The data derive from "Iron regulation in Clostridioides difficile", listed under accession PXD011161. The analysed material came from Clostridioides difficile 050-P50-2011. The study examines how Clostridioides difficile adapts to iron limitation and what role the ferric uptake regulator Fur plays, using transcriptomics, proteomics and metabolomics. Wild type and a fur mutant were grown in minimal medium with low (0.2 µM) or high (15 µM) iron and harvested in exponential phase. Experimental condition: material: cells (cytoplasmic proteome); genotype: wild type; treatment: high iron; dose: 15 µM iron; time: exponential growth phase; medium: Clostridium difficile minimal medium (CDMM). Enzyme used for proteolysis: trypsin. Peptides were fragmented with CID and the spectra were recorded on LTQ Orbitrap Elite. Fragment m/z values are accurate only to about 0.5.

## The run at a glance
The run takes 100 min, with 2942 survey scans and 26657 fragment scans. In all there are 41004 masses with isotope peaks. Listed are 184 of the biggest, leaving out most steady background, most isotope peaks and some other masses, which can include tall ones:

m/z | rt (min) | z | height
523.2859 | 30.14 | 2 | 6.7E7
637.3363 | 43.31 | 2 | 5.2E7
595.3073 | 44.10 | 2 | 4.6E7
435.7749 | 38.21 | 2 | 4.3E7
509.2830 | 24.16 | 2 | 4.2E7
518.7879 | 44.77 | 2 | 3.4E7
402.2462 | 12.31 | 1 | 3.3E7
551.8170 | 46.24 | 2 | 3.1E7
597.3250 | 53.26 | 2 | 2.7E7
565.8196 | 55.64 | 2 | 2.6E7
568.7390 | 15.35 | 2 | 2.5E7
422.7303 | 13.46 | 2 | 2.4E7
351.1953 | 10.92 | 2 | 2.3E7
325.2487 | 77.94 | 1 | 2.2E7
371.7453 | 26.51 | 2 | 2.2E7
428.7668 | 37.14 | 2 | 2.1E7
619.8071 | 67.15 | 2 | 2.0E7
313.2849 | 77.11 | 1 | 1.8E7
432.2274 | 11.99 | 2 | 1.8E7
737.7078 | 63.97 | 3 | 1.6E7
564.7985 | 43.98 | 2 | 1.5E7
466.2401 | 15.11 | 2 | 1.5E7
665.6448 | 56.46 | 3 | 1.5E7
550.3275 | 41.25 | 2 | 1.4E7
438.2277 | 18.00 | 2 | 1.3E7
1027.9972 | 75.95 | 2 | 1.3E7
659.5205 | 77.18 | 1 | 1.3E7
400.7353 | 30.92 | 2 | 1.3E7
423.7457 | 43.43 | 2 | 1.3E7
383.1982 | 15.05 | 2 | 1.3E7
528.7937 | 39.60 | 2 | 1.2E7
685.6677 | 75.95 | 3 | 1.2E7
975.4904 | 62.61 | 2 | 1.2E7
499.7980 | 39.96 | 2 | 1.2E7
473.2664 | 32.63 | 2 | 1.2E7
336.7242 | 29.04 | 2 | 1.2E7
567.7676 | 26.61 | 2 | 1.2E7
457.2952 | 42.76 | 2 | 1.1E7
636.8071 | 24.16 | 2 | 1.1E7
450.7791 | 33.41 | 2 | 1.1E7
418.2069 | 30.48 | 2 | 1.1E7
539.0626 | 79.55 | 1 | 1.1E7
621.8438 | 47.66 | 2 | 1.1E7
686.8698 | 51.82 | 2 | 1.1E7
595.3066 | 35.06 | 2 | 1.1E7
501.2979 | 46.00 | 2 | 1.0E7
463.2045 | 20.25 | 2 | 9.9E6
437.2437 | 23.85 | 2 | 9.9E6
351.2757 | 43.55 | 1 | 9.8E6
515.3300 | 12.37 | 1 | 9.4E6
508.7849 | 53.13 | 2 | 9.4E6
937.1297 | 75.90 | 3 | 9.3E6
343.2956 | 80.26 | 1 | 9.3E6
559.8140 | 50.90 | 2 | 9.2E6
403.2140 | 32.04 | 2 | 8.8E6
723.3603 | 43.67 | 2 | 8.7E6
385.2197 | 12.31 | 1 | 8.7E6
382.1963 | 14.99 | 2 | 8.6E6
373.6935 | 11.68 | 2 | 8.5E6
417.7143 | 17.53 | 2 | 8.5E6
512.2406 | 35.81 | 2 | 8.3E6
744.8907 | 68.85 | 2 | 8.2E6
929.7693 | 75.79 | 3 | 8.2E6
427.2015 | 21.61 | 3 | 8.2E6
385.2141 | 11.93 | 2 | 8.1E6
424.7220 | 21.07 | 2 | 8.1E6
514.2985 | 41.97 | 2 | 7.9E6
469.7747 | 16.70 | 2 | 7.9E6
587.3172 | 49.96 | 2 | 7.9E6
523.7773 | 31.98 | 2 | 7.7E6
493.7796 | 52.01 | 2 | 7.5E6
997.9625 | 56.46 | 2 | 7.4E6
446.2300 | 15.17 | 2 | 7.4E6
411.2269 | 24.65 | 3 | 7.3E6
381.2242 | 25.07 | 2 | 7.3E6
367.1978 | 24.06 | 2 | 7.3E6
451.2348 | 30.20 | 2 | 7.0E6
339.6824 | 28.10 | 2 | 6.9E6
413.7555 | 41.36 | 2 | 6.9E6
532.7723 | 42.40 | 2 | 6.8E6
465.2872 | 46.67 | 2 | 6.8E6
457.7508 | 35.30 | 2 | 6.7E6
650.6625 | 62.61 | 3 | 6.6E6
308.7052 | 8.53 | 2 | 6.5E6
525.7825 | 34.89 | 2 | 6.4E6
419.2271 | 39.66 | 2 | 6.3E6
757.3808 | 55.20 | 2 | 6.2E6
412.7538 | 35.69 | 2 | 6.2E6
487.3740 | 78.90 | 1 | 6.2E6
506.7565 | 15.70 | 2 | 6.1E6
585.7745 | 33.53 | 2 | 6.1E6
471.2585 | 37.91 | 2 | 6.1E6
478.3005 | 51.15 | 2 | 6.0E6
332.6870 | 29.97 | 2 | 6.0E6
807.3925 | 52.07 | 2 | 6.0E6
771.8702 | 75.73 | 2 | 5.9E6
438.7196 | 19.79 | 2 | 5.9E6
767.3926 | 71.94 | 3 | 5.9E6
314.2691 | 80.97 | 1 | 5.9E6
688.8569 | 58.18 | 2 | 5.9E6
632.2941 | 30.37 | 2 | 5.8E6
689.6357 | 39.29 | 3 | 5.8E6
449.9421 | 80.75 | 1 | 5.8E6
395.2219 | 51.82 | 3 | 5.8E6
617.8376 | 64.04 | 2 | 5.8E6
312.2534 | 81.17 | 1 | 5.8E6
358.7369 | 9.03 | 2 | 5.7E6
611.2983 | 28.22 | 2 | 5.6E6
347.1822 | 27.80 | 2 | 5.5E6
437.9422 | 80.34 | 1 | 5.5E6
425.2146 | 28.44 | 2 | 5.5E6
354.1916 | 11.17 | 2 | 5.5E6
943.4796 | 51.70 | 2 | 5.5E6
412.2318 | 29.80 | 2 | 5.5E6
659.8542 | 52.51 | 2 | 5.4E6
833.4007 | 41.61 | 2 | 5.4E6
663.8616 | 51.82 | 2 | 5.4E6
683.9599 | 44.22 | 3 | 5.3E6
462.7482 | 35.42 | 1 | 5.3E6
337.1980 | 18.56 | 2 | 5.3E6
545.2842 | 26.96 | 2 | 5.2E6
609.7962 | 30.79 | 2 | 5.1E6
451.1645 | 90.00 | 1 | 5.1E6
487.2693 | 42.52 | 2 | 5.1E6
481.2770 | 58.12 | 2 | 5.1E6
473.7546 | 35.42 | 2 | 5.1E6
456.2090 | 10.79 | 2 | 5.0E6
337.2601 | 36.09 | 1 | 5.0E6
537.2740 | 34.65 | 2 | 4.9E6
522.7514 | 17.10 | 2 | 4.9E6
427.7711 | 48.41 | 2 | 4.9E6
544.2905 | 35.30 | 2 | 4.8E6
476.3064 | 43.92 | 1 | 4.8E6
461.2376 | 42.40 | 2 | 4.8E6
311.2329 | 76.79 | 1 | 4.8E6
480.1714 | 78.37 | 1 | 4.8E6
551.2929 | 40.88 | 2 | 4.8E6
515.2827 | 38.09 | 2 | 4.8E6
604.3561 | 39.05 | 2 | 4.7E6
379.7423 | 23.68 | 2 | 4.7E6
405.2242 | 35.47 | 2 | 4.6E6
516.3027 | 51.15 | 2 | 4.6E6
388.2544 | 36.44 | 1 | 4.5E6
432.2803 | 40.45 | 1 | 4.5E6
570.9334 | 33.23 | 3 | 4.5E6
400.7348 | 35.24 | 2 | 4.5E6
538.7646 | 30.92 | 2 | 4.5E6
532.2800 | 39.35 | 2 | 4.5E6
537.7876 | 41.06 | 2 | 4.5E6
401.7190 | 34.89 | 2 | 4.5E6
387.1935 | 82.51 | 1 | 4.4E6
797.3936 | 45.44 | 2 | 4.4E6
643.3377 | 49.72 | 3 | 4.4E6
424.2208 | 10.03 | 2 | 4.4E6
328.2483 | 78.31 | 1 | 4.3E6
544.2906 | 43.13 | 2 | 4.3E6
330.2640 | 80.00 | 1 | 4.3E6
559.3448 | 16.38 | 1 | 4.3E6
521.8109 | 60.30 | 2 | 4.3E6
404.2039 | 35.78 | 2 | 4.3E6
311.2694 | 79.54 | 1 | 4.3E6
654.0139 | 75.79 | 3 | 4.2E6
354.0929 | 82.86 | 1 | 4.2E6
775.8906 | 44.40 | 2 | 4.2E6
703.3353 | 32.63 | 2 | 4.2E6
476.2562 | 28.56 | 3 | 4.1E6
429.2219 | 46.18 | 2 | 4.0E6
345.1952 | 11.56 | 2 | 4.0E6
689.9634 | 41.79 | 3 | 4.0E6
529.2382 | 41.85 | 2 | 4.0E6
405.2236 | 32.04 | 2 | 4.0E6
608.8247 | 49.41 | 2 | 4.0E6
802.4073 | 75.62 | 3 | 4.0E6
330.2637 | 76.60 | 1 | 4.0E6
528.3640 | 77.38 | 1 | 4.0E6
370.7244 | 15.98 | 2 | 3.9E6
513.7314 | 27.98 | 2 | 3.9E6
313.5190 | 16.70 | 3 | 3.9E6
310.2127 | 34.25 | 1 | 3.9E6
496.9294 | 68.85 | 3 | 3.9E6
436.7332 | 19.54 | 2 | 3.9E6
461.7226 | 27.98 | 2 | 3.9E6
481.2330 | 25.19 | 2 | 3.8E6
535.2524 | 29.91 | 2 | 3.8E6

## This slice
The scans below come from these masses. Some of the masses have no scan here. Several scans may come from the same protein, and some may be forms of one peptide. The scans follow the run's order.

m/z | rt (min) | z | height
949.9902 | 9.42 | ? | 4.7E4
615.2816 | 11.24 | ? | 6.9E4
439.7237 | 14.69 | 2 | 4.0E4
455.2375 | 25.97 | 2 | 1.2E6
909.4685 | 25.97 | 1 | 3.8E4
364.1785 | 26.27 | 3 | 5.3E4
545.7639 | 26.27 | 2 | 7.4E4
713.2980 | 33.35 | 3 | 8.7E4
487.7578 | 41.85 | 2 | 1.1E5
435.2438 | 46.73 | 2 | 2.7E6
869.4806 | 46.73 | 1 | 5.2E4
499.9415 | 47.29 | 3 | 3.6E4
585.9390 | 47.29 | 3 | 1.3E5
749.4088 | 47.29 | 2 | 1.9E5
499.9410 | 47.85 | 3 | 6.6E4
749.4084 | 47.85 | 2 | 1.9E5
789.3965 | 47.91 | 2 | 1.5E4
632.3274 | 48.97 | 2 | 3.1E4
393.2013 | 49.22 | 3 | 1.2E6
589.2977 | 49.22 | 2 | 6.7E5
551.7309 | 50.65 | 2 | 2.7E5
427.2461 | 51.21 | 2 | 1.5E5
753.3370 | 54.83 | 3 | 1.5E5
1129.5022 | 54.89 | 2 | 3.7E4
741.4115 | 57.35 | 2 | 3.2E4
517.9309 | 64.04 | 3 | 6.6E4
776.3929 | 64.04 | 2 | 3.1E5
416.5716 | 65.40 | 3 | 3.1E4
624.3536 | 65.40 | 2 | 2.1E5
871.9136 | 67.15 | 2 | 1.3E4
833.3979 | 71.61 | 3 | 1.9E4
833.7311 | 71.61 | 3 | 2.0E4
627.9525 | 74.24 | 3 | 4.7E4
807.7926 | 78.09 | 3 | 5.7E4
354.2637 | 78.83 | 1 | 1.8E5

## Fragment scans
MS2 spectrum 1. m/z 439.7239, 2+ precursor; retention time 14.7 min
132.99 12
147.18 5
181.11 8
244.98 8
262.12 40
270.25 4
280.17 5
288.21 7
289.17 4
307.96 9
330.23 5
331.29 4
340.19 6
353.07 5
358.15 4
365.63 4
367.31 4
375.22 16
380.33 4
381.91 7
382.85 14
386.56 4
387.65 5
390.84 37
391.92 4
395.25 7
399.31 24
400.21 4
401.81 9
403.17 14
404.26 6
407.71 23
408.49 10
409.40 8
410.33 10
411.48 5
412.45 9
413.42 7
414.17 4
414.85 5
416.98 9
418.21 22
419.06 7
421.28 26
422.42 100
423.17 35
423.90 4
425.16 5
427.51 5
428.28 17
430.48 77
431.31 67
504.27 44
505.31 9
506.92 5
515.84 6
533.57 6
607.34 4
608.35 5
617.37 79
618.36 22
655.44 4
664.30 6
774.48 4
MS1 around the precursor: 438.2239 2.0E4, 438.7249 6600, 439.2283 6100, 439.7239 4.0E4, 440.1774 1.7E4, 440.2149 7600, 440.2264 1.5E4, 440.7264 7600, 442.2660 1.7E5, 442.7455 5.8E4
Peak labels:
y1 +K 147.18
y3 +AA 289.17
y4 +N 403.17
y5 +T 504.27
y6 +I 617.37
y7^2+ +M[+15.9949] 382.85
b2 +NM[+15.9949] 262.12
b3 +I 375.22
b2-17 244.98
b3-17 358.15
precursor-18^2+ 430.48
y5 isotope 505.31
y6 isotope 618.36
Proposed peptides:
- NM[+15.9949]ITNAAK | 99%
Source protein: Ubiquitin-associated domain-containing protein (SAMEA1402399_00304, A0A170UVQ9)

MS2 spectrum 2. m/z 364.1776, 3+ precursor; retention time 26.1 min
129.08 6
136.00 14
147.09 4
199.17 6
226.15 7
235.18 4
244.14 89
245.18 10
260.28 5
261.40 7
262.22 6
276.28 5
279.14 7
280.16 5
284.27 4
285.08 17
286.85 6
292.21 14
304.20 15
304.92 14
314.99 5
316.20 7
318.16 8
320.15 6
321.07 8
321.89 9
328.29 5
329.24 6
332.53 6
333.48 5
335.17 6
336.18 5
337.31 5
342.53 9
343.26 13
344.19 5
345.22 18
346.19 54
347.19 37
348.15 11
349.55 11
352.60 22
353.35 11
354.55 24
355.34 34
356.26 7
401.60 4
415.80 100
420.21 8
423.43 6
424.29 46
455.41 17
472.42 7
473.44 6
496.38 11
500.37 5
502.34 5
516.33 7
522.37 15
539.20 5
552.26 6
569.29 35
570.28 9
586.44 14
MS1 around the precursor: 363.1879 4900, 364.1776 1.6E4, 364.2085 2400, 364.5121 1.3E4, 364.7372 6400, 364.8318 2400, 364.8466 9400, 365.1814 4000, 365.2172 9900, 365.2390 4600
Peak labels:
y1 +K 147.09
y2 +P 244.14
y4 +YD 522.37
b2 +KY 292.21
b3 +Y 455.41
b4 +N 569.29
b4^2+ 285.08
b6^2+ +YD 424.29
immonium Y 136.00
b4 isotope 570.28
Proposed peptides:
- KYYNYDPK | 90%
Source protein: Membrane protein (KRM00_003069, A0A2S1QI08)

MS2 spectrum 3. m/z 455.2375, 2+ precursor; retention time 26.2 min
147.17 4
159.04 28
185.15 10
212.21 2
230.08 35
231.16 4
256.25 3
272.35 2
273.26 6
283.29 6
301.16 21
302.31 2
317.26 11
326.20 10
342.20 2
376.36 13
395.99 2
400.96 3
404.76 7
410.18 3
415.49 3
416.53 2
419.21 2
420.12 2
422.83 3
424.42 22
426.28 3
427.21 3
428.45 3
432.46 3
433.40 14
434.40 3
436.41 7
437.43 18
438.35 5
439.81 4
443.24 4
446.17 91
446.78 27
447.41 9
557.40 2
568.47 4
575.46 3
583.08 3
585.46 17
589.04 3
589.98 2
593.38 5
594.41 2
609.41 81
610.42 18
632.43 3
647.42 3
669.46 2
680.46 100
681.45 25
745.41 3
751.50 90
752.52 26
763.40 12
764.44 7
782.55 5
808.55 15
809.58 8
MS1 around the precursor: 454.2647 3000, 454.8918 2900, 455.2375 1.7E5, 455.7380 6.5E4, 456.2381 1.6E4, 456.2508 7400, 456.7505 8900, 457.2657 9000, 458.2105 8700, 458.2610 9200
Peak labels:
y1 +K 147.17
y3 +GI 317.26
y5 +YE 609.41
y6 +A 680.46
y7 +A 751.50
y7^2+ 376.36
y8 +G 808.55
b2 +TG 159.04
b3 +A 230.08
b4 +A 301.16
b6 +YE 593.38
b8 +GI 763.40
b3-18 212.21
b4-18 283.29
b7-18 632.43
b8-18 745.41
b6 isotope 594.41
y5 isotope 610.42
y6 isotope 681.45
y7 isotope 752.52
b8 isotope 764.44
y8 isotope 809.58
Proposed peptides:
- TGAAYEGIK | 99%
Source protein: Membrane protein (KRM00_003069, A0A2S1QI08)

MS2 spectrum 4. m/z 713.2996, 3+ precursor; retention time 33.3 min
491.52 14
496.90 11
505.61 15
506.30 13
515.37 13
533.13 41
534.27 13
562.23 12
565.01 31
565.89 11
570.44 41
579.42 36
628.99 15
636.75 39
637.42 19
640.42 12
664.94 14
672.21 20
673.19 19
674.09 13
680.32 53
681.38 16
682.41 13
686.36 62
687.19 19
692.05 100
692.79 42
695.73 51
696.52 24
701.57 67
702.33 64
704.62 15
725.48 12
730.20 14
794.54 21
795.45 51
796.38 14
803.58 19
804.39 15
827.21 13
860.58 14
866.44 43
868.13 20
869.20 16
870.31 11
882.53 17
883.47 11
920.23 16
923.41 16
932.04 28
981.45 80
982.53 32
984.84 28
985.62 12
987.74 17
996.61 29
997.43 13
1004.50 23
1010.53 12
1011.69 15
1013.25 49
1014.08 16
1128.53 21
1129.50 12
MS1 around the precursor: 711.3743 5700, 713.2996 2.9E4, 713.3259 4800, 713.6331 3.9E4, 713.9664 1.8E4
Peak labels:
y5 680.32
y6 +W 866.44
y7 +D 981.45
y8 +M[+15.9949] 1128.53
y8^2+ 565.01
y9^2+ +Q 628.99
y17^2+ 1013.25
b8 795.45
b9 +S 882.53
b10 +Q 1010.53
b11^2+ +M[+15.9949] 579.42
b12^2+ +D 636.75
b14^2+ +WM[+15.9949] 803.58
b15^2+ +E 868.13
b16^2+ +Q 932.04
b17^2+ +E 996.61
b10-18^2+ 496.90
b11-18^2+ 570.44
b14-18^2+ 794.54
y5 isotope 681.38
b8 isotope 796.38
b9 isotope 883.47
y7 isotope 982.53
y8 isotope 1129.50
Proposed peptides:
- IGETHEGASQM[+15.9949]DWM[+15.9949]EQEK | 99%
Source protein: Elongation factor G (fusA, Q18CF4)

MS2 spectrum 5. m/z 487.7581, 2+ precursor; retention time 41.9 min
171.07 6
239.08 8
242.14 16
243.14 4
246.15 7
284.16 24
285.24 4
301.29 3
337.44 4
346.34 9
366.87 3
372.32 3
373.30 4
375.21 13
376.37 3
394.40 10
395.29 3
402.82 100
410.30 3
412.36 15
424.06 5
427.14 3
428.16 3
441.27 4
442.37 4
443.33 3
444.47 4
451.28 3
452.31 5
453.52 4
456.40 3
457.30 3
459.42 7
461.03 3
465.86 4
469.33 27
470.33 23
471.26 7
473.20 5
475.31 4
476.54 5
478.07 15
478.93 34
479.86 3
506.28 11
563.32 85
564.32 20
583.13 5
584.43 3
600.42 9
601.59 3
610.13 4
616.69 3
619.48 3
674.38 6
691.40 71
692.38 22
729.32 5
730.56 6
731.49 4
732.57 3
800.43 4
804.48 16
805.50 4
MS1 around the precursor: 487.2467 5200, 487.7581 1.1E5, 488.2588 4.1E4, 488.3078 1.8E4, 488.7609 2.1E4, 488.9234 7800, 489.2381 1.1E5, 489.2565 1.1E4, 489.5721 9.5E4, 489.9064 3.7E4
Peak labels:
y2 +AR 246.15
y3 +E 375.21
y4 +M 506.28
y5 +G 563.32
y6 +Q 691.40
y6^2+ 346.34
y7 +I 804.48
y7^2+ 402.82
b2 +GL 171.07
b3 +I 284.16
b4 +Q 412.36
b5 +G 469.33
b6 +M 600.42
b7 +E 729.32
b8 +A 800.43
y6-17 674.38
b5-18 451.28
b5-17 452.31
precursor-18^2+ 478.93
y3 isotope 376.37
y5 isotope 564.32
b6 isotope 601.59
y6 isotope 692.38
y7 isotope 805.50
Proposed peptides:
- GLIQGMEAR | 99%
Source protein: Elongation factor G (fusA, Q18CF4)

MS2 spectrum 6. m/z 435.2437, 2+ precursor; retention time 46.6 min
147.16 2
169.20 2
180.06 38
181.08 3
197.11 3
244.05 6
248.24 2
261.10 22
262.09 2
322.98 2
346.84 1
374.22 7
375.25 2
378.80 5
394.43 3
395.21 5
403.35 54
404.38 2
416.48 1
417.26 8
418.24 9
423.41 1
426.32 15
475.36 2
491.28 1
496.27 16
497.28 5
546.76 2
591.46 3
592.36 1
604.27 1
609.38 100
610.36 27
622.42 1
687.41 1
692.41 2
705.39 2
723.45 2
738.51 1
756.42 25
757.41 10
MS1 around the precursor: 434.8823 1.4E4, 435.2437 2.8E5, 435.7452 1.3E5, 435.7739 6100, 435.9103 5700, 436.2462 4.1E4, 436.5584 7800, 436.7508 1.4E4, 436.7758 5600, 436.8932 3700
Peak labels:
y1 +K 147.16
y2 +T 248.24
y3 +F 395.21
y4 +T 496.27
y5 +L 609.38
y6 +M[+15.9949] 756.42
y6^2+ 378.80
b2 +IM[+15.9949] 261.10
b3 +L 374.22
y5-18 591.46
precursor-18^2+ 426.32
b3 isotope 375.25
y4 isotope 497.28
y5 isotope 610.36
y6 isotope 757.41
Proposed peptides:
- IM[+15.9949]LTFTK | 99%
Source protein: Membrane protein (KRM00_003069, A0A2S1QI08)

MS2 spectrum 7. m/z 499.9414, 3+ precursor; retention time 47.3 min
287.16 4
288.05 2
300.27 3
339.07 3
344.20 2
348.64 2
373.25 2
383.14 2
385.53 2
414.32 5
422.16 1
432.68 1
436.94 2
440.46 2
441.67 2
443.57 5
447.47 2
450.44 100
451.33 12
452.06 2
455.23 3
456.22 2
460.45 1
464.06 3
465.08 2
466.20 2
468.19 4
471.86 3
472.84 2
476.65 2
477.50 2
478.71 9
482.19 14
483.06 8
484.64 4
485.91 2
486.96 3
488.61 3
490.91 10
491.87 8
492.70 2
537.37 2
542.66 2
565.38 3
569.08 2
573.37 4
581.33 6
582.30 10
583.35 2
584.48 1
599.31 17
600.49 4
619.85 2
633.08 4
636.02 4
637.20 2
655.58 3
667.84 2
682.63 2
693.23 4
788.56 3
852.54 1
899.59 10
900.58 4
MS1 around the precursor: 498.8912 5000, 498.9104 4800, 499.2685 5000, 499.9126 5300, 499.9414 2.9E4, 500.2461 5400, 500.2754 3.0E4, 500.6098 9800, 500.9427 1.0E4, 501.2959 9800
Peak labels:
y4 414.32
y6 +QL 655.58
y8 +PM[+15.9949] 899.59
y8^2+ 450.44
y12^2+ 636.02
b6 599.31
b5-18 482.19
b6-18 581.33
a3 287.16
b6-17 or b11-18^2+ 582.30
b6 isotope 600.49
y8 isotope 900.58
Proposed peptides:
- LNSNAVPM[+15.9949]QLPIGK | 90%
Source protein: Elongation factor G (fusA, Q18CF4)

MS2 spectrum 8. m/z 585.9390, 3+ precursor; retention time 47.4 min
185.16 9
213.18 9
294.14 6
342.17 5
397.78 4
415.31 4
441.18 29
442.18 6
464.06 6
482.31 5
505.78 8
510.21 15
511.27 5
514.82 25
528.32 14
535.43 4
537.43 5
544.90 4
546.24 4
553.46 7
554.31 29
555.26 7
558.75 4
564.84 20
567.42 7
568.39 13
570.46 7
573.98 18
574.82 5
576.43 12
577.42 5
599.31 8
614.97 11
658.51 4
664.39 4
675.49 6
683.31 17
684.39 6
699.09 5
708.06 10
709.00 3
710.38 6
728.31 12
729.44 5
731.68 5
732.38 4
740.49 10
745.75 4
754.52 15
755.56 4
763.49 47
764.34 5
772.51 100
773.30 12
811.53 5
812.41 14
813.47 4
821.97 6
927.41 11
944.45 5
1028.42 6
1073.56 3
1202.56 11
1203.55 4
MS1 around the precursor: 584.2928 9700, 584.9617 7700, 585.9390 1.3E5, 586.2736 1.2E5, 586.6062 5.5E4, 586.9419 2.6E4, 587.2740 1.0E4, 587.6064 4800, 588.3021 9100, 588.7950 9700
Peak labels:
y2 +M[+15.9949]K 294.14
y3 +M[+15.9949] 441.18
y4 +L 554.31
y5 +E 683.31
y6 +E 812.41
y7 +D 927.41
y8 +T 1028.42
y8^2+ 514.82
y10^2+ +AE 614.97
y11^2+ +V 664.39
y12^2+ +S 708.06
y13^2+ +E 772.51
y14^2+ +V 821.97
b2 +LV 213.18
b5 +ESV 528.32
b6 +A 599.31
b7 +E 728.31
b8^2+ +T 415.31
b9 +D 944.45
b10 +E 1073.56
b11 +E 1202.56
b12^2+ +L 658.51
y8-18^2+ 505.78
y13-18^2+ 763.49
b5-18 510.21
b7-18 710.38
b8-18 811.53
a2 185.16
y3 isotope 442.18
b5-18 isotope 511.27
y4 isotope 555.26
y5 isotope 684.39
b7 isotope 729.44
y6 isotope 813.47
b11 isotope 1203.55
Proposed peptides:
- LVESVAETDEELM[+15.9949]M[+15.9949]K | 99%
Source protein: Elongation factor G (fusA, Q18CF4)

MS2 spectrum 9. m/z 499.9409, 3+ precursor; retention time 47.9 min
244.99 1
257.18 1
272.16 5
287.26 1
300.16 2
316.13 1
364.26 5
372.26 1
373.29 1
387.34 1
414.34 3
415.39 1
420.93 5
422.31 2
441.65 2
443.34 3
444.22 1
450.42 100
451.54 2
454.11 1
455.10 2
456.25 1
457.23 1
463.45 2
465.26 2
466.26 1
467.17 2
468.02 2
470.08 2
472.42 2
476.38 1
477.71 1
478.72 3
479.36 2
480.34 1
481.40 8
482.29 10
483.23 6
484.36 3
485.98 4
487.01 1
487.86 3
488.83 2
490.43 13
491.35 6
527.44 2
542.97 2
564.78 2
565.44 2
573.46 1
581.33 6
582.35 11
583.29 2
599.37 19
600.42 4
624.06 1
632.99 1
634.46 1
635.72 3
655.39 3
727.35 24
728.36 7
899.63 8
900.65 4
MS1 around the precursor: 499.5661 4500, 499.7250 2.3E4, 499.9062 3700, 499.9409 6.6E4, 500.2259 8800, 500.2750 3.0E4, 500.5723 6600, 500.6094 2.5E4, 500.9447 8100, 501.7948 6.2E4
The same precursor as scan 7. The peaks in common include that scan's b6, y4, y6, y8 and y8^2+.
Peak labels:
y4 414.34
y6 +QL 655.39
y8 +PM[+15.9949] 899.63
y8^2+ 450.42
b6 599.37
b5-18 482.29
b6-18 581.33
b6-17 or b11-18^2+ 582.35
b6 isotope 600.42
y8 isotope 900.65
Proposed peptides:
- LNSNAVPM[+15.9949]QLPIGK | 90%
Source protein: Elongation factor G (fusA, Q18CF4)

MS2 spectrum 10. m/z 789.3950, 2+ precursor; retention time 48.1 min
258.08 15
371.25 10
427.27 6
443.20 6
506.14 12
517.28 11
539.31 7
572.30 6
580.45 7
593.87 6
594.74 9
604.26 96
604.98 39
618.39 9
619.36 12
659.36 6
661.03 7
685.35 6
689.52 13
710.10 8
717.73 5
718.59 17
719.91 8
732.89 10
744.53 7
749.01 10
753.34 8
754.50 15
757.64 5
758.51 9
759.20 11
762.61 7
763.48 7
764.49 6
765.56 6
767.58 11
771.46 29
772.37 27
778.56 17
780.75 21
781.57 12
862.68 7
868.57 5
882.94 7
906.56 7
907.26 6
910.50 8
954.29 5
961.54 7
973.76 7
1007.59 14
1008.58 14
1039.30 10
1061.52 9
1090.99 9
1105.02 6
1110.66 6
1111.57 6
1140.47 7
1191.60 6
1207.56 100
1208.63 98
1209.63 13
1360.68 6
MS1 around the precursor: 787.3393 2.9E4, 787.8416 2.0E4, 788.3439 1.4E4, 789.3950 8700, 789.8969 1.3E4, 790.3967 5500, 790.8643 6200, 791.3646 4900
Peak labels:
y5 517.28
y6 +T 618.39
y8 +EY 910.50
y10 +AE 1110.66
y11 +P 1207.56
y11^2+ 604.26
y12^2+ +L 661.03
y13^2+ +G 689.52
b3 +SLG 258.08
b4 +L 371.25
b6 +PA 539.31
b10 1061.52
y4-17 443.20
Proposed peptides:
- SLGLPAEEYTGQNAK | 99%
Source protein: ABC transporter permease (SAMEA1402366_03472, A0AB74QET2)

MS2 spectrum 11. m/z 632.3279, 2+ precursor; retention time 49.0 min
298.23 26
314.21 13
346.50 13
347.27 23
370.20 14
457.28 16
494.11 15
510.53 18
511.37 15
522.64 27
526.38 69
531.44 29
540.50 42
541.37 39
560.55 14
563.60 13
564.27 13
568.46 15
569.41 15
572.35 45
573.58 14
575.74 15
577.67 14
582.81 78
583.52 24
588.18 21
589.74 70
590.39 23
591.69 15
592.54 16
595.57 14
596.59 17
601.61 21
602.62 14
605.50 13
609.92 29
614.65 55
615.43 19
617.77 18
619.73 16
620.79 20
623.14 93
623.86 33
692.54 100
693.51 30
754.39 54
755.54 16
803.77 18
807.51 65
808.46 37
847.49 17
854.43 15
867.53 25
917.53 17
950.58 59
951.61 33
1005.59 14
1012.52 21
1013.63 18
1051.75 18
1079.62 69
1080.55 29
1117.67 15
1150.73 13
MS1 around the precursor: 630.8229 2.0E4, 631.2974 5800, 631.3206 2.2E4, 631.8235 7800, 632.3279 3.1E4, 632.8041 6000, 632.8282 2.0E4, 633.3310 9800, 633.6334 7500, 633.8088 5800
Peak labels:
y3 +TVK 347.27
y5 +TF 595.57
y5^2+ 298.23
y6 +P 692.54
y7 +D 807.51
y8 +E[+14.0157] 950.58
y9 +E 1079.62
y9^2+ 540.50
y10 +A 1150.73
b3 +LAE 314.21
b4 +E[+14.0157] 457.28
b5 +D 572.35
b8 +PTF 917.53
b10 +TV 1117.67
precursor-18^2+ 623.14
y6 isotope 693.51
y7 isotope 808.46
y8 isotope 951.61
y9 isotope 1080.55
Proposed peptides:
- LAEE[+14.0157]DPTFTVK | 90%
Source protein: Elongation factor G (fusA, Q18CF4)

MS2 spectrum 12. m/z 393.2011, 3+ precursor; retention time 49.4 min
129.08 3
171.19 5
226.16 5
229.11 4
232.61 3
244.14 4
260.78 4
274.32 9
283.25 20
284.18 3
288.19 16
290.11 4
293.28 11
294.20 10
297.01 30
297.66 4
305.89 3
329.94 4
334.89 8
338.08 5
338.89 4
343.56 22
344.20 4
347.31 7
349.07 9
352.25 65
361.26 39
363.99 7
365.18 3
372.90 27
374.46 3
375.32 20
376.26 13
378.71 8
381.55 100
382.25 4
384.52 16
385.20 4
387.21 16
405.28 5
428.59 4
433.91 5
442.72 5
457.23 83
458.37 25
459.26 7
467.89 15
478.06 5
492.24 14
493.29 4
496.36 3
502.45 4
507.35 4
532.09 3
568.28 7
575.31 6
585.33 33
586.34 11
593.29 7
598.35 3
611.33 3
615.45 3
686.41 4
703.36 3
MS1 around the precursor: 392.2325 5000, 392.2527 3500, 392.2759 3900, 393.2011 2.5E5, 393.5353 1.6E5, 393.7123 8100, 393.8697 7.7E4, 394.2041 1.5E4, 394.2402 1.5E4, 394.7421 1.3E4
Peak labels:
y3 +YFK 457.23
y4 +Q 585.33
y4^2+ 293.28
y5 +T 686.41
y5^2+ 343.56
y7^2+ +TF 467.89
b2 +DK 244.14
b4 +TF 492.24
b5 +T 593.29
b5^2+ 297.01
b6^2+ +Q 361.26
b2-18 226.16
b5-18^2+ 288.19
b6-18^2+ 352.25
precursor-18^3+ 387.21
y3 isotope 458.37
b4 isotope 493.29
y4 isotope 586.34
Proposed peptides:
- DKTFTQYFK | 99%
Source protein: Membrane protein (KRM00_003069, A0A2S1QI08)

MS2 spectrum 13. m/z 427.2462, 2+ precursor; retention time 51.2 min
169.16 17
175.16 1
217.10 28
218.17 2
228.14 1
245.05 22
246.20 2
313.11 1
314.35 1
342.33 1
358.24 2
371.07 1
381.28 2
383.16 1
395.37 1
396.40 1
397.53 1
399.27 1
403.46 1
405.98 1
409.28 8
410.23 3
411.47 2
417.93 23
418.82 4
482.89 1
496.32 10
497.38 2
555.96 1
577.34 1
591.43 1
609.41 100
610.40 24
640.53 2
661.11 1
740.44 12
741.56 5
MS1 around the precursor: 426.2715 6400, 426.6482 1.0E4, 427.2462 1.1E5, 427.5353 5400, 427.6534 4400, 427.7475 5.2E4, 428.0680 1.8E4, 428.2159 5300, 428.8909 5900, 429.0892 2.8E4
Relative to scan 6, this peptide measures about 16.00 Da lighter. Shared peaks include that scan's y4 and y5. Shifted by that mass: that scan's b2 to 245.05, b3 to 358.24, y6 to 740.44.
Peak labels:
y4 496.32
y5 +L 609.41
y6 +M 740.44
b2 +IM 245.05
b3 +L 358.24
a2 217.10
precursor-18^2+ 417.93
y4 isotope 497.38
y5 isotope 610.40
y6 isotope 741.56
Proposed peptides:
- IMLTFTK | 95%
Source protein: Membrane protein (KRM00_003069, A0A2S1QI08)

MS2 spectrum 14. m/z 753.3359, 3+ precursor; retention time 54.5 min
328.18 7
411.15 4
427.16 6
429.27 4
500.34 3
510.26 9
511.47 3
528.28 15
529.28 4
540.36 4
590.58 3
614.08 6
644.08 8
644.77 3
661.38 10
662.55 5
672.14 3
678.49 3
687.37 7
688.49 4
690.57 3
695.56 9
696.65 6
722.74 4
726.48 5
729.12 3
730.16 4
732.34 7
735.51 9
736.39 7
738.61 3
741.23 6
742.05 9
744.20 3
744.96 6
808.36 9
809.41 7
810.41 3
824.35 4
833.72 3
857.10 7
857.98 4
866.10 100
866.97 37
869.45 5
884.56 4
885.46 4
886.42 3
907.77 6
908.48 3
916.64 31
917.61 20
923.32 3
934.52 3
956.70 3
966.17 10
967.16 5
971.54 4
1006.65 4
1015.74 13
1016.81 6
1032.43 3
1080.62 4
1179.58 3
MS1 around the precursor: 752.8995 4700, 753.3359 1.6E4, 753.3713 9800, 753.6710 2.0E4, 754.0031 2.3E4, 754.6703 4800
Peak labels:
y6 661.38
y7 +M[+15.9949] 808.36
y10^2+ +GDV 540.36
y12^2+ +YM[+15.9949] 695.56
y15^2+ +PED 866.10
y16^2+ +T 916.64
y17^2+ +V 966.17
y18^2+ +V 1015.74
b3 +VEV 328.18
b4 +V 427.16
b5 +T 528.28
b8 +PED 869.45
b9 +Y 1032.43
b10 +M[+15.9949] 1179.58
b5-18 510.26
b5 isotope 529.28
y6 isotope 662.55
Proposed peptides:
- VEVVTPEDYM[+15.9949]GDVM[+15.9949]GDLNSR | 99%
Source protein: Elongation factor G (fusA, Q18CF4)

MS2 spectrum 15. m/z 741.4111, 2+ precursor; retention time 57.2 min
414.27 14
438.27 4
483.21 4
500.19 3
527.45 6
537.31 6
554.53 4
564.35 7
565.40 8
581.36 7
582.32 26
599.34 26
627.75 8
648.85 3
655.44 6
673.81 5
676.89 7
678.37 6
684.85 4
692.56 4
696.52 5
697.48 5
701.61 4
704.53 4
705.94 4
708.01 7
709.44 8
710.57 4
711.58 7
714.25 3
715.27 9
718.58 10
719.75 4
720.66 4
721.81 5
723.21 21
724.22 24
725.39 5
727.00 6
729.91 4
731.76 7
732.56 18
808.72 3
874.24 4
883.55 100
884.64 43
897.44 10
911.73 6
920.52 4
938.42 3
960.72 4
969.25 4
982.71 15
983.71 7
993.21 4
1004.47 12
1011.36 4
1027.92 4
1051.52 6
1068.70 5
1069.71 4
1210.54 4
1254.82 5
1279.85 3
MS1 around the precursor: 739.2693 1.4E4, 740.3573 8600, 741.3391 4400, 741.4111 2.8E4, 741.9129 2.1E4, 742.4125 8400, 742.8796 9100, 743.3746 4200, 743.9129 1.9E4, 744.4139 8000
Relative to scan 9, the neutral mass is about 15.99 Da lighter. Shared peaks include that scan's b6, y4 and y6. Shifted by that mass: that scan's y8 to 883.55.
Peak labels:
y4 414.27
y6 +QL 655.44
y8 +PM 883.55
y9 +V 982.71
y12 +SNA 1254.82
b5 500.19
b6 +V 599.34
b7 +P 696.52
b10 +MQL 1068.70
b5-17 483.21
b6-18 581.36
b6-17 582.32
b7-18 678.37
b9-17 938.42
b10-17 1051.52
precursor-18^2+ 732.56
y8 isotope 884.64
y9 isotope 983.71
b10 isotope 1069.71
Proposed peptides:
- LNSNAVPMQLPIGK | 99%
Source protein: Elongation factor G (fusA, Q18CF4)

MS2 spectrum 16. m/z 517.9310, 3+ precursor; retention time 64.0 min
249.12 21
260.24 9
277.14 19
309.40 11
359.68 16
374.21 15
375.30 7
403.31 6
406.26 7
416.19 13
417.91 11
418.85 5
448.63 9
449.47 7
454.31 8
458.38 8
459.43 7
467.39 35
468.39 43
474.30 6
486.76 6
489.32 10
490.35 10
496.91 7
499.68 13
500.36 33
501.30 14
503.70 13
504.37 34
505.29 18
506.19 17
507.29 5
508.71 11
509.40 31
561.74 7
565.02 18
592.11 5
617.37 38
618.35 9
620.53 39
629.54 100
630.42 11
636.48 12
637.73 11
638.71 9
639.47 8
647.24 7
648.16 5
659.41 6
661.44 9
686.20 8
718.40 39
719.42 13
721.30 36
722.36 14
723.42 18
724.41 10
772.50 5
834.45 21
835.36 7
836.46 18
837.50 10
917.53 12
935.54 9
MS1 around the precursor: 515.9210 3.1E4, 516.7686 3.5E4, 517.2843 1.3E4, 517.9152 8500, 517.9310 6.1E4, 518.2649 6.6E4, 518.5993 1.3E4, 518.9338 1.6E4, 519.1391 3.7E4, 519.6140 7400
Peak labels:
y2 +LK 260.24
y4 +DE 504.37
y5 +I 617.37
y5^2+ 309.40
y6 +T 718.40
y6^2+ 359.68
y7^2+ +L 416.19
b2 +YL 277.14
b3 +E 406.26
b6 +GEE 721.30
b7 +L 834.45
b7^2+ 417.91
b8 +T 935.54
b8^2+ 468.39
a2 249.12
y5 isotope 618.35
y6 isotope 719.42
b6 isotope 722.36
b7 isotope 835.36
Proposed peptides:
- YLEGEELTIDELK | 99%
Source protein: Elongation factor G (fusA, Q18CF4)

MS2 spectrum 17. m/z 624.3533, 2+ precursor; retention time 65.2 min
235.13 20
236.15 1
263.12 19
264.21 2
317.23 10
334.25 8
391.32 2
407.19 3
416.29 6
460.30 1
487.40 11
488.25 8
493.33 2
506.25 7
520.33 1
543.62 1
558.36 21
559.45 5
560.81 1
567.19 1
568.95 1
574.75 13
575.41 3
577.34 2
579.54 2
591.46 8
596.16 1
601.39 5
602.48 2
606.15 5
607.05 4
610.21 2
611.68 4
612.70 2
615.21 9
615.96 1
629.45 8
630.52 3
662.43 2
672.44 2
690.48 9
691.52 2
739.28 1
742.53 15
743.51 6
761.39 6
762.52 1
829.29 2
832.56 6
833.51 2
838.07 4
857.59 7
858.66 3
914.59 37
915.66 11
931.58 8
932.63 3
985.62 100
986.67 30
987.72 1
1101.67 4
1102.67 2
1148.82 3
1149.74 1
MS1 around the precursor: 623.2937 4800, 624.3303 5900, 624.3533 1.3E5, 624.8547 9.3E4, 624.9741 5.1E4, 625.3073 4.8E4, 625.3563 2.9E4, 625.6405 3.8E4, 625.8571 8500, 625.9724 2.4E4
Peak labels:
y3 +GLK 317.23
y4 +V 416.29
y5 +A 487.40
y6 +A 558.36
y7 +A 629.45
y8 +I 742.53
y9 +D 857.59
y10 +G 914.59
y11 +A 985.62
y11^2+ 493.33
y12 +Y 1148.82
y12^2+ 574.75
b2 +VY 263.12
b3 +A 334.25
b5 +GD 506.25
b7 +IA 690.48
b8 +A 761.39
b9 +A 832.56
b10 +V 931.58
b12 +GL 1101.67
b6-18 601.39
b7-18 672.44
a2 235.13
a6 591.46
a7 662.43
precursor-18^2+ 615.21
y6 isotope 559.45
b6-18 isotope 602.48
y7 isotope 630.52
b7 isotope 691.52
b8 isotope 762.52
b9 isotope 833.51
y9 isotope 858.66
y10 isotope 915.66
b10 isotope 932.63
y11 isotope 986.67
b12 isotope 1102.67
y12 isotope 1149.74
Proposed peptides:
- VYAGDIAAAVGLK | 99%
Source protein: Elongation factor G (fusA, Q18CF4)

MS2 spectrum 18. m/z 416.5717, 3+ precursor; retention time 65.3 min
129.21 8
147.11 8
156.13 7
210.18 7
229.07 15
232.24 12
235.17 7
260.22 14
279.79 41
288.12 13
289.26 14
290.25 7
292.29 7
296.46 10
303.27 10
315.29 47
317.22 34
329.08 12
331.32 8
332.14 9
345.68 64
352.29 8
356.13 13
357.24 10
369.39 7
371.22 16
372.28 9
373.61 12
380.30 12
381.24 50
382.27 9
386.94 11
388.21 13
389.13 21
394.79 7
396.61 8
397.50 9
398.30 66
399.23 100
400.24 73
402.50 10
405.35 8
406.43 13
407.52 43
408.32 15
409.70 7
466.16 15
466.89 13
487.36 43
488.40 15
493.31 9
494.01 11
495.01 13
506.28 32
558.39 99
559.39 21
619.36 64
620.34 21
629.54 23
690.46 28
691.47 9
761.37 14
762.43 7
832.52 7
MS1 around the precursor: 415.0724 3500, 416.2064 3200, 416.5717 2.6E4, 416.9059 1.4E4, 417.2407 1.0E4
The same neutral mass as scan 17, at another charge and at about the same time. Shared peaks include that scan's b7, b8, b9, y3, y5, y6, y7 and y11^2+.
Peak labels:
y1 +K 147.11
y2 +L 260.22
y3 +G 317.22
y5 +AV 487.36
y6 +A 558.39
y6^2+ 279.79
y7 +A 629.54
y7^2+ 315.29
y11^2+ 493.31
b5 506.28
b6 +I 619.36
b7 +A 690.46
b7^2+ 345.68
b8 +A 761.37
b8^2+ 381.24
b9 +A 832.52
b11^2+ +VG 495.01
y1-18 129.21
y4-18 398.30
a2 235.17
y5 isotope 488.40
y6 isotope 559.39
b6 isotope 620.34
b7 isotope 691.47
b8 isotope 762.43
Proposed peptides:
- VYAGDIAAAVGLK | 99%
Source protein: Elongation factor G (fusA, Q18CF4)

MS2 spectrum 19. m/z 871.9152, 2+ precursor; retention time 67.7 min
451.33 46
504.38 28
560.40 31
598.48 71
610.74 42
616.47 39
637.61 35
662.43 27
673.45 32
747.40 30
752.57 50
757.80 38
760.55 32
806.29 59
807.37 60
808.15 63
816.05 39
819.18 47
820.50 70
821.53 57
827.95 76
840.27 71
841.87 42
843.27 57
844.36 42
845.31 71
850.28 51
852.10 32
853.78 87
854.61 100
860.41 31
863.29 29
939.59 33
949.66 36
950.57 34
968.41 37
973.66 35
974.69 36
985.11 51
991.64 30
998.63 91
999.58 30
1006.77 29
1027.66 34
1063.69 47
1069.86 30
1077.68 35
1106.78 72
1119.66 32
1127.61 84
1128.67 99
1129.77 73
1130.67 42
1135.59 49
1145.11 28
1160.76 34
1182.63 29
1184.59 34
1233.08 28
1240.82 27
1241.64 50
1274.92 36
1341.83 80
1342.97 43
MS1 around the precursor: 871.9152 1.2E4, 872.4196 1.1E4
Peak labels:
y3 +FER 451.33
y5 +SV 637.61
y6 +D 752.57
y8 +M[+15.9949]V 998.63
y9 +E 1127.61
y10 +I 1240.82
y11 +T 1341.83
b6 616.47
b9 +EM[+15.9949]V 991.64
b10 +D 1106.78
y11-18^2+ 662.43
b6-18 598.48
precursor-18^2+ 863.29
y8 isotope 999.58
y11 isotope 1342.97
Proposed peptides:
- SSNITIEM[+15.9949]VDSVFER | 99%
Source protein: Ubiquitin-associated domain-containing protein (SAMEA1402399_00304, A0A170UVQ9)

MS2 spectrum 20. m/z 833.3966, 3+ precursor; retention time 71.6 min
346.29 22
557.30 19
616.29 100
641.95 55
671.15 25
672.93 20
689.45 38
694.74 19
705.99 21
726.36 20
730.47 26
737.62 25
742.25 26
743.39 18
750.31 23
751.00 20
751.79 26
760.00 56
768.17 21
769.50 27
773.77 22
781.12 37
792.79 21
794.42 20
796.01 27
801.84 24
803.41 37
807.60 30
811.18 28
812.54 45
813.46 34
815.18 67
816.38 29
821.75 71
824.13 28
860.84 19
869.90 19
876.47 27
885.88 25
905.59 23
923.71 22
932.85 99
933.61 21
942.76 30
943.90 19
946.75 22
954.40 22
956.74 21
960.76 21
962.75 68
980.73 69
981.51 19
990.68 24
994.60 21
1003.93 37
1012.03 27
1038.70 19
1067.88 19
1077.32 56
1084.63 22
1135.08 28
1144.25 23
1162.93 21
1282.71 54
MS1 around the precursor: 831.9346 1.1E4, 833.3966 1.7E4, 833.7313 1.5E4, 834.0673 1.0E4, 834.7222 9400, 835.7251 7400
Peak labels:
y3 +GNR 346.29
y6 +TLE 689.45
y8 +YA 923.71
y9 +G 980.73
b5 557.30
b14^2+ 760.00
b20^2+ 1077.32
b22^2+ +GN 1162.93
b14-18^2+ 751.00
b7 or y13^2+ 742.25
b16^2+ or y16-18^2+ 869.90
b17^2+ or y8-18 905.59
Proposed peptides:
- VNDEVANTATFENIGYATLEGNR | 90%
Source protein: ABC transporter permease (SAMEA1402366_03472, A0AB74QET2)

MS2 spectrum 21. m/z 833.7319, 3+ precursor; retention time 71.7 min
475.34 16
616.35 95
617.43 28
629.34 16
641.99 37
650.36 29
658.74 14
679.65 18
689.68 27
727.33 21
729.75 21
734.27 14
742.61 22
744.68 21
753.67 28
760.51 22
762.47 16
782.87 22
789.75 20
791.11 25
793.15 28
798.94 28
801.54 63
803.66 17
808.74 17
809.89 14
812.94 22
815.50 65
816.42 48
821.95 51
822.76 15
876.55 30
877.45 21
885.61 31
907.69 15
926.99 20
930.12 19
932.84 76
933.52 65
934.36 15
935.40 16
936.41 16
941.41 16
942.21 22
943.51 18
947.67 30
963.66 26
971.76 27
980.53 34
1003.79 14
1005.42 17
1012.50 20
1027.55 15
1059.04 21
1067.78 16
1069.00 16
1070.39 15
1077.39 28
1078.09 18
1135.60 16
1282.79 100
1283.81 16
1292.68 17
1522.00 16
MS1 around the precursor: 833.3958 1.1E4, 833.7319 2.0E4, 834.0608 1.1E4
Peak labels:
y4 475.34
y6 +TL 689.68
y7 +A 760.51
y9 +GY 980.53
y14^2+ 793.15
y18^2+ 971.76
b19-18^2+ 1003.79
Proposed peptides:
- VNDEVANTATFENIGYATLEGNR via the M+1 peak | 50%
Source protein: ABC transporter permease (SAMEA1402366_03472, A0AB74QET2), if the peptide is right

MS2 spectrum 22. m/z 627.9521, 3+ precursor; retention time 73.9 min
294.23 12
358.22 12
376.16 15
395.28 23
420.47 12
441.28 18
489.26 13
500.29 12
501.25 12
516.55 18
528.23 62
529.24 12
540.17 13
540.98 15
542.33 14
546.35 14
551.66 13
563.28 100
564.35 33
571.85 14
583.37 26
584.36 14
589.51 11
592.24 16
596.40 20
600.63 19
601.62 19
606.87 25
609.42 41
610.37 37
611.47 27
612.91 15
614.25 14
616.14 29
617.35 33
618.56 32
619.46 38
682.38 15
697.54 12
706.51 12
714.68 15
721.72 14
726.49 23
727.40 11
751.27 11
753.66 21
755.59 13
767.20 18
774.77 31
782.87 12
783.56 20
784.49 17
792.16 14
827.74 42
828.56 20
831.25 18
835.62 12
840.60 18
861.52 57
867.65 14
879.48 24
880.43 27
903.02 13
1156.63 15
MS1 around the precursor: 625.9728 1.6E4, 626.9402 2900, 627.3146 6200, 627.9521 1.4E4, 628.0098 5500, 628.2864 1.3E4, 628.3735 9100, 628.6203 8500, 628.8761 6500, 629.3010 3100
Peak labels:
y3 +MM[+31.9898]K 441.28
y4 +S 528.23
y6 +VV 726.49
y7 +N 840.60
y12^2+ 697.54
b3 +M[+15.9949]DI 376.16
b4 +L 489.26
b5 +G 546.35
b6 +A 617.35
b8 +DF 879.48
b10 +YN 1156.63
b13^2+ +VVS 721.72
b3-18 358.22
b11-18^2+ 619.46
y4 isotope 529.24
y6 isotope 727.40
Proposed peptides:
- M[+15.9949]DILGADFYNVVSMM[+31.9898]K | 45%
- M[+15.9949]DILGADFYNVVSM[+31.9898]MK | 40%
Localization is not certain.
Source protein: Elongation factor G (fusA, Q18CF4)

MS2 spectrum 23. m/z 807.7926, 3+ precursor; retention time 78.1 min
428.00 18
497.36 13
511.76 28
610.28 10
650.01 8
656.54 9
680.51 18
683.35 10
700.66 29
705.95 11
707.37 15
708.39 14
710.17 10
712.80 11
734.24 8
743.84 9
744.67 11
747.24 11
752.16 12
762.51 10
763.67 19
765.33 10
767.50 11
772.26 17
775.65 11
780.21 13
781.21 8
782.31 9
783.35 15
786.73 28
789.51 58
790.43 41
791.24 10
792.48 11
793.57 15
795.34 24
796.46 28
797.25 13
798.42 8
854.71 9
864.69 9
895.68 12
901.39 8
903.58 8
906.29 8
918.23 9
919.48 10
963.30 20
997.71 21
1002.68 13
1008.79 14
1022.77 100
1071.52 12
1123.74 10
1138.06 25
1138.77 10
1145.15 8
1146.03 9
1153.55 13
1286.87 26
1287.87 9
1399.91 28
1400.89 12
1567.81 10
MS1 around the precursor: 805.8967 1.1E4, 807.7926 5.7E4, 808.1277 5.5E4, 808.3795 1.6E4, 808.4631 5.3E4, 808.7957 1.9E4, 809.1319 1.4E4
Peak labels:
y6 656.54
y8 +PT 854.71
y8^2+ 428.00
y10 +PA 1022.77
y12^2+ +YL 650.01
y18^2+ 963.30
b5 497.36
b8 +IDA 796.46
b9 +V 895.68
b10 +L 1008.79
b11 +D 1123.74
b12 +Y 1286.87
b13 +L 1399.91
b13^2+ 700.66
b15 +PA 1567.81
b19^2+ 997.71
b15-18^2+ 775.65
b12 isotope 1287.87
b13 isotope 1400.89
Proposed peptides:
- GVQLVIDAVLDYLPAPTDIPAIK | 99%
Source protein: Elongation factor G (fusA, Q18CF4)

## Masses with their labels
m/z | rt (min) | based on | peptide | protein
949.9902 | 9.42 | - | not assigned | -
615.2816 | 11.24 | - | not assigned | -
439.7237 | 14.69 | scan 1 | NM[+15.9949]ITNAAK | Ubiquitin-associated domain-containing protein (A0A170UVQ9)
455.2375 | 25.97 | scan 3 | TGAAYEGIK | Membrane protein (A0A2S1QI08)
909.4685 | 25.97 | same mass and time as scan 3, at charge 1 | TGAAYEGIK | Membrane protein (A0A2S1QI08)
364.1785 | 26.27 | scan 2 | KYYNYDPK | Membrane protein (A0A2S1QI08)
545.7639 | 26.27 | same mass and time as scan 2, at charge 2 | KYYNYDPK | Membrane protein (A0A2S1QI08)
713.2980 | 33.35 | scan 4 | IGETHEGASQM[+15.9949]DWM[+15.9949]EQEK | fusA
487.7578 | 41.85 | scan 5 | GLIQGMEAR | fusA
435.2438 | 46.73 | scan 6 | IM[+15.9949]LTFTK | Membrane protein (A0A2S1QI08)
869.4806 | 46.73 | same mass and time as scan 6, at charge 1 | IM[+15.9949]LTFTK | Membrane protein (A0A2S1QI08)
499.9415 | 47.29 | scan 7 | LNSNAVPM[+15.9949]QLPIGK | fusA
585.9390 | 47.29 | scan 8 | LVESVAETDEELM[+15.9949]M[+15.9949]K | fusA
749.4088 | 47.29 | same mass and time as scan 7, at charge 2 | LNSNAVPM[+15.9949]QLPIGK | fusA
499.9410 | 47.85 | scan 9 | LNSNAVPM[+15.9949]QLPIGK | fusA
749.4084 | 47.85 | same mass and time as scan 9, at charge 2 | LNSNAVPM[+15.9949]QLPIGK | fusA
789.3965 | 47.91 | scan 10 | SLGLPAEEYTGQNAK | ABC transporter permease (A0AB74QET2)
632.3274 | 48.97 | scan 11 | LAEE[+14.0157]DPTFTVK | fusA
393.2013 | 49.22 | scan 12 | DKTFTQYFK | Membrane protein (A0A2S1QI08)
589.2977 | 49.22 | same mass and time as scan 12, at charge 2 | DKTFTQYFK | Membrane protein (A0A2S1QI08)
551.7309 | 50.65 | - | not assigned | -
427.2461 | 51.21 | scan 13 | IMLTFTK | Membrane protein (A0A2S1QI08)
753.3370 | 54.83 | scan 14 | VEVVTPEDYM[+15.9949]GDVM[+15.9949]GDLNSR | fusA
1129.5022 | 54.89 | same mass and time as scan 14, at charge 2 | VEVVTPEDYM[+15.9949]GDVM[+15.9949]GDLNSR | fusA
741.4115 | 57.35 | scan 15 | LNSNAVPMQLPIGK | fusA
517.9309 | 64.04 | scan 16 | YLEGEELTIDELK | fusA
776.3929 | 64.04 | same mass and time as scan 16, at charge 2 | YLEGEELTIDELK | fusA
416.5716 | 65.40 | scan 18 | VYAGDIAAAVGLK | fusA
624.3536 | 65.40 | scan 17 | VYAGDIAAAVGLK | fusA
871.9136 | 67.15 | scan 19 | SSNITIEM[+15.9949]VDSVFER | Ubiquitin-associated domain-containing protein (A0A170UVQ9)
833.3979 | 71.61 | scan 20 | VNDEVANTATFENIGYATLEGNR | ABC transporter permease (A0AB74QET2)
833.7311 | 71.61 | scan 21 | VNDEVANTATFENIGYATLEGNR via the M+1 peak (uncertain) | ABC transporter permease (A0AB74QET2), if the peptide is right
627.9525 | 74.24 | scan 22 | M[+15.9949]DILGADFYNVVSMM[+31.9898]K (site uncertain) | fusA
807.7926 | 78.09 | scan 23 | GVQLVIDAVLDYLPAPTDIPAIK | fusA
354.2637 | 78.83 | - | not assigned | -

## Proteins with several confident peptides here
- Scans 1 and 19: 2 peptides of Ubiquitin-associated domain-containing protein (SAMEA1402399_00304, A0A170UVQ9). These scans cover residues 3-17 and 157-164 of its 200 residues.
- Scans 2, 3, 6, 12 and 13: 4 peptides of Membrane protein (KRM00_003069, A0A2S1QI08). These scans cover residues 121-129, 181-195 and 272-280 of its 392 residues.
- Scans 4, 5, 7, 8, 9, 11, 14, 15, 16, 17, 18, 22 and 23: 10 peptides of Elongation factor G (fusA, Q18CF4). These scans cover residues 40-57, 137-152, 155-168, 214-241, 266-288, 367-379, 428-438, 605-624 and 626-634 of its 688 residues.
- Scans 10 and 20: 2 peptides of ABC transporter permease (SAMEA1402366_03472, A0AB74QET2). These scans cover residues 75-97 and 565-579 of its 848 residues. Scan 21 may belong here too.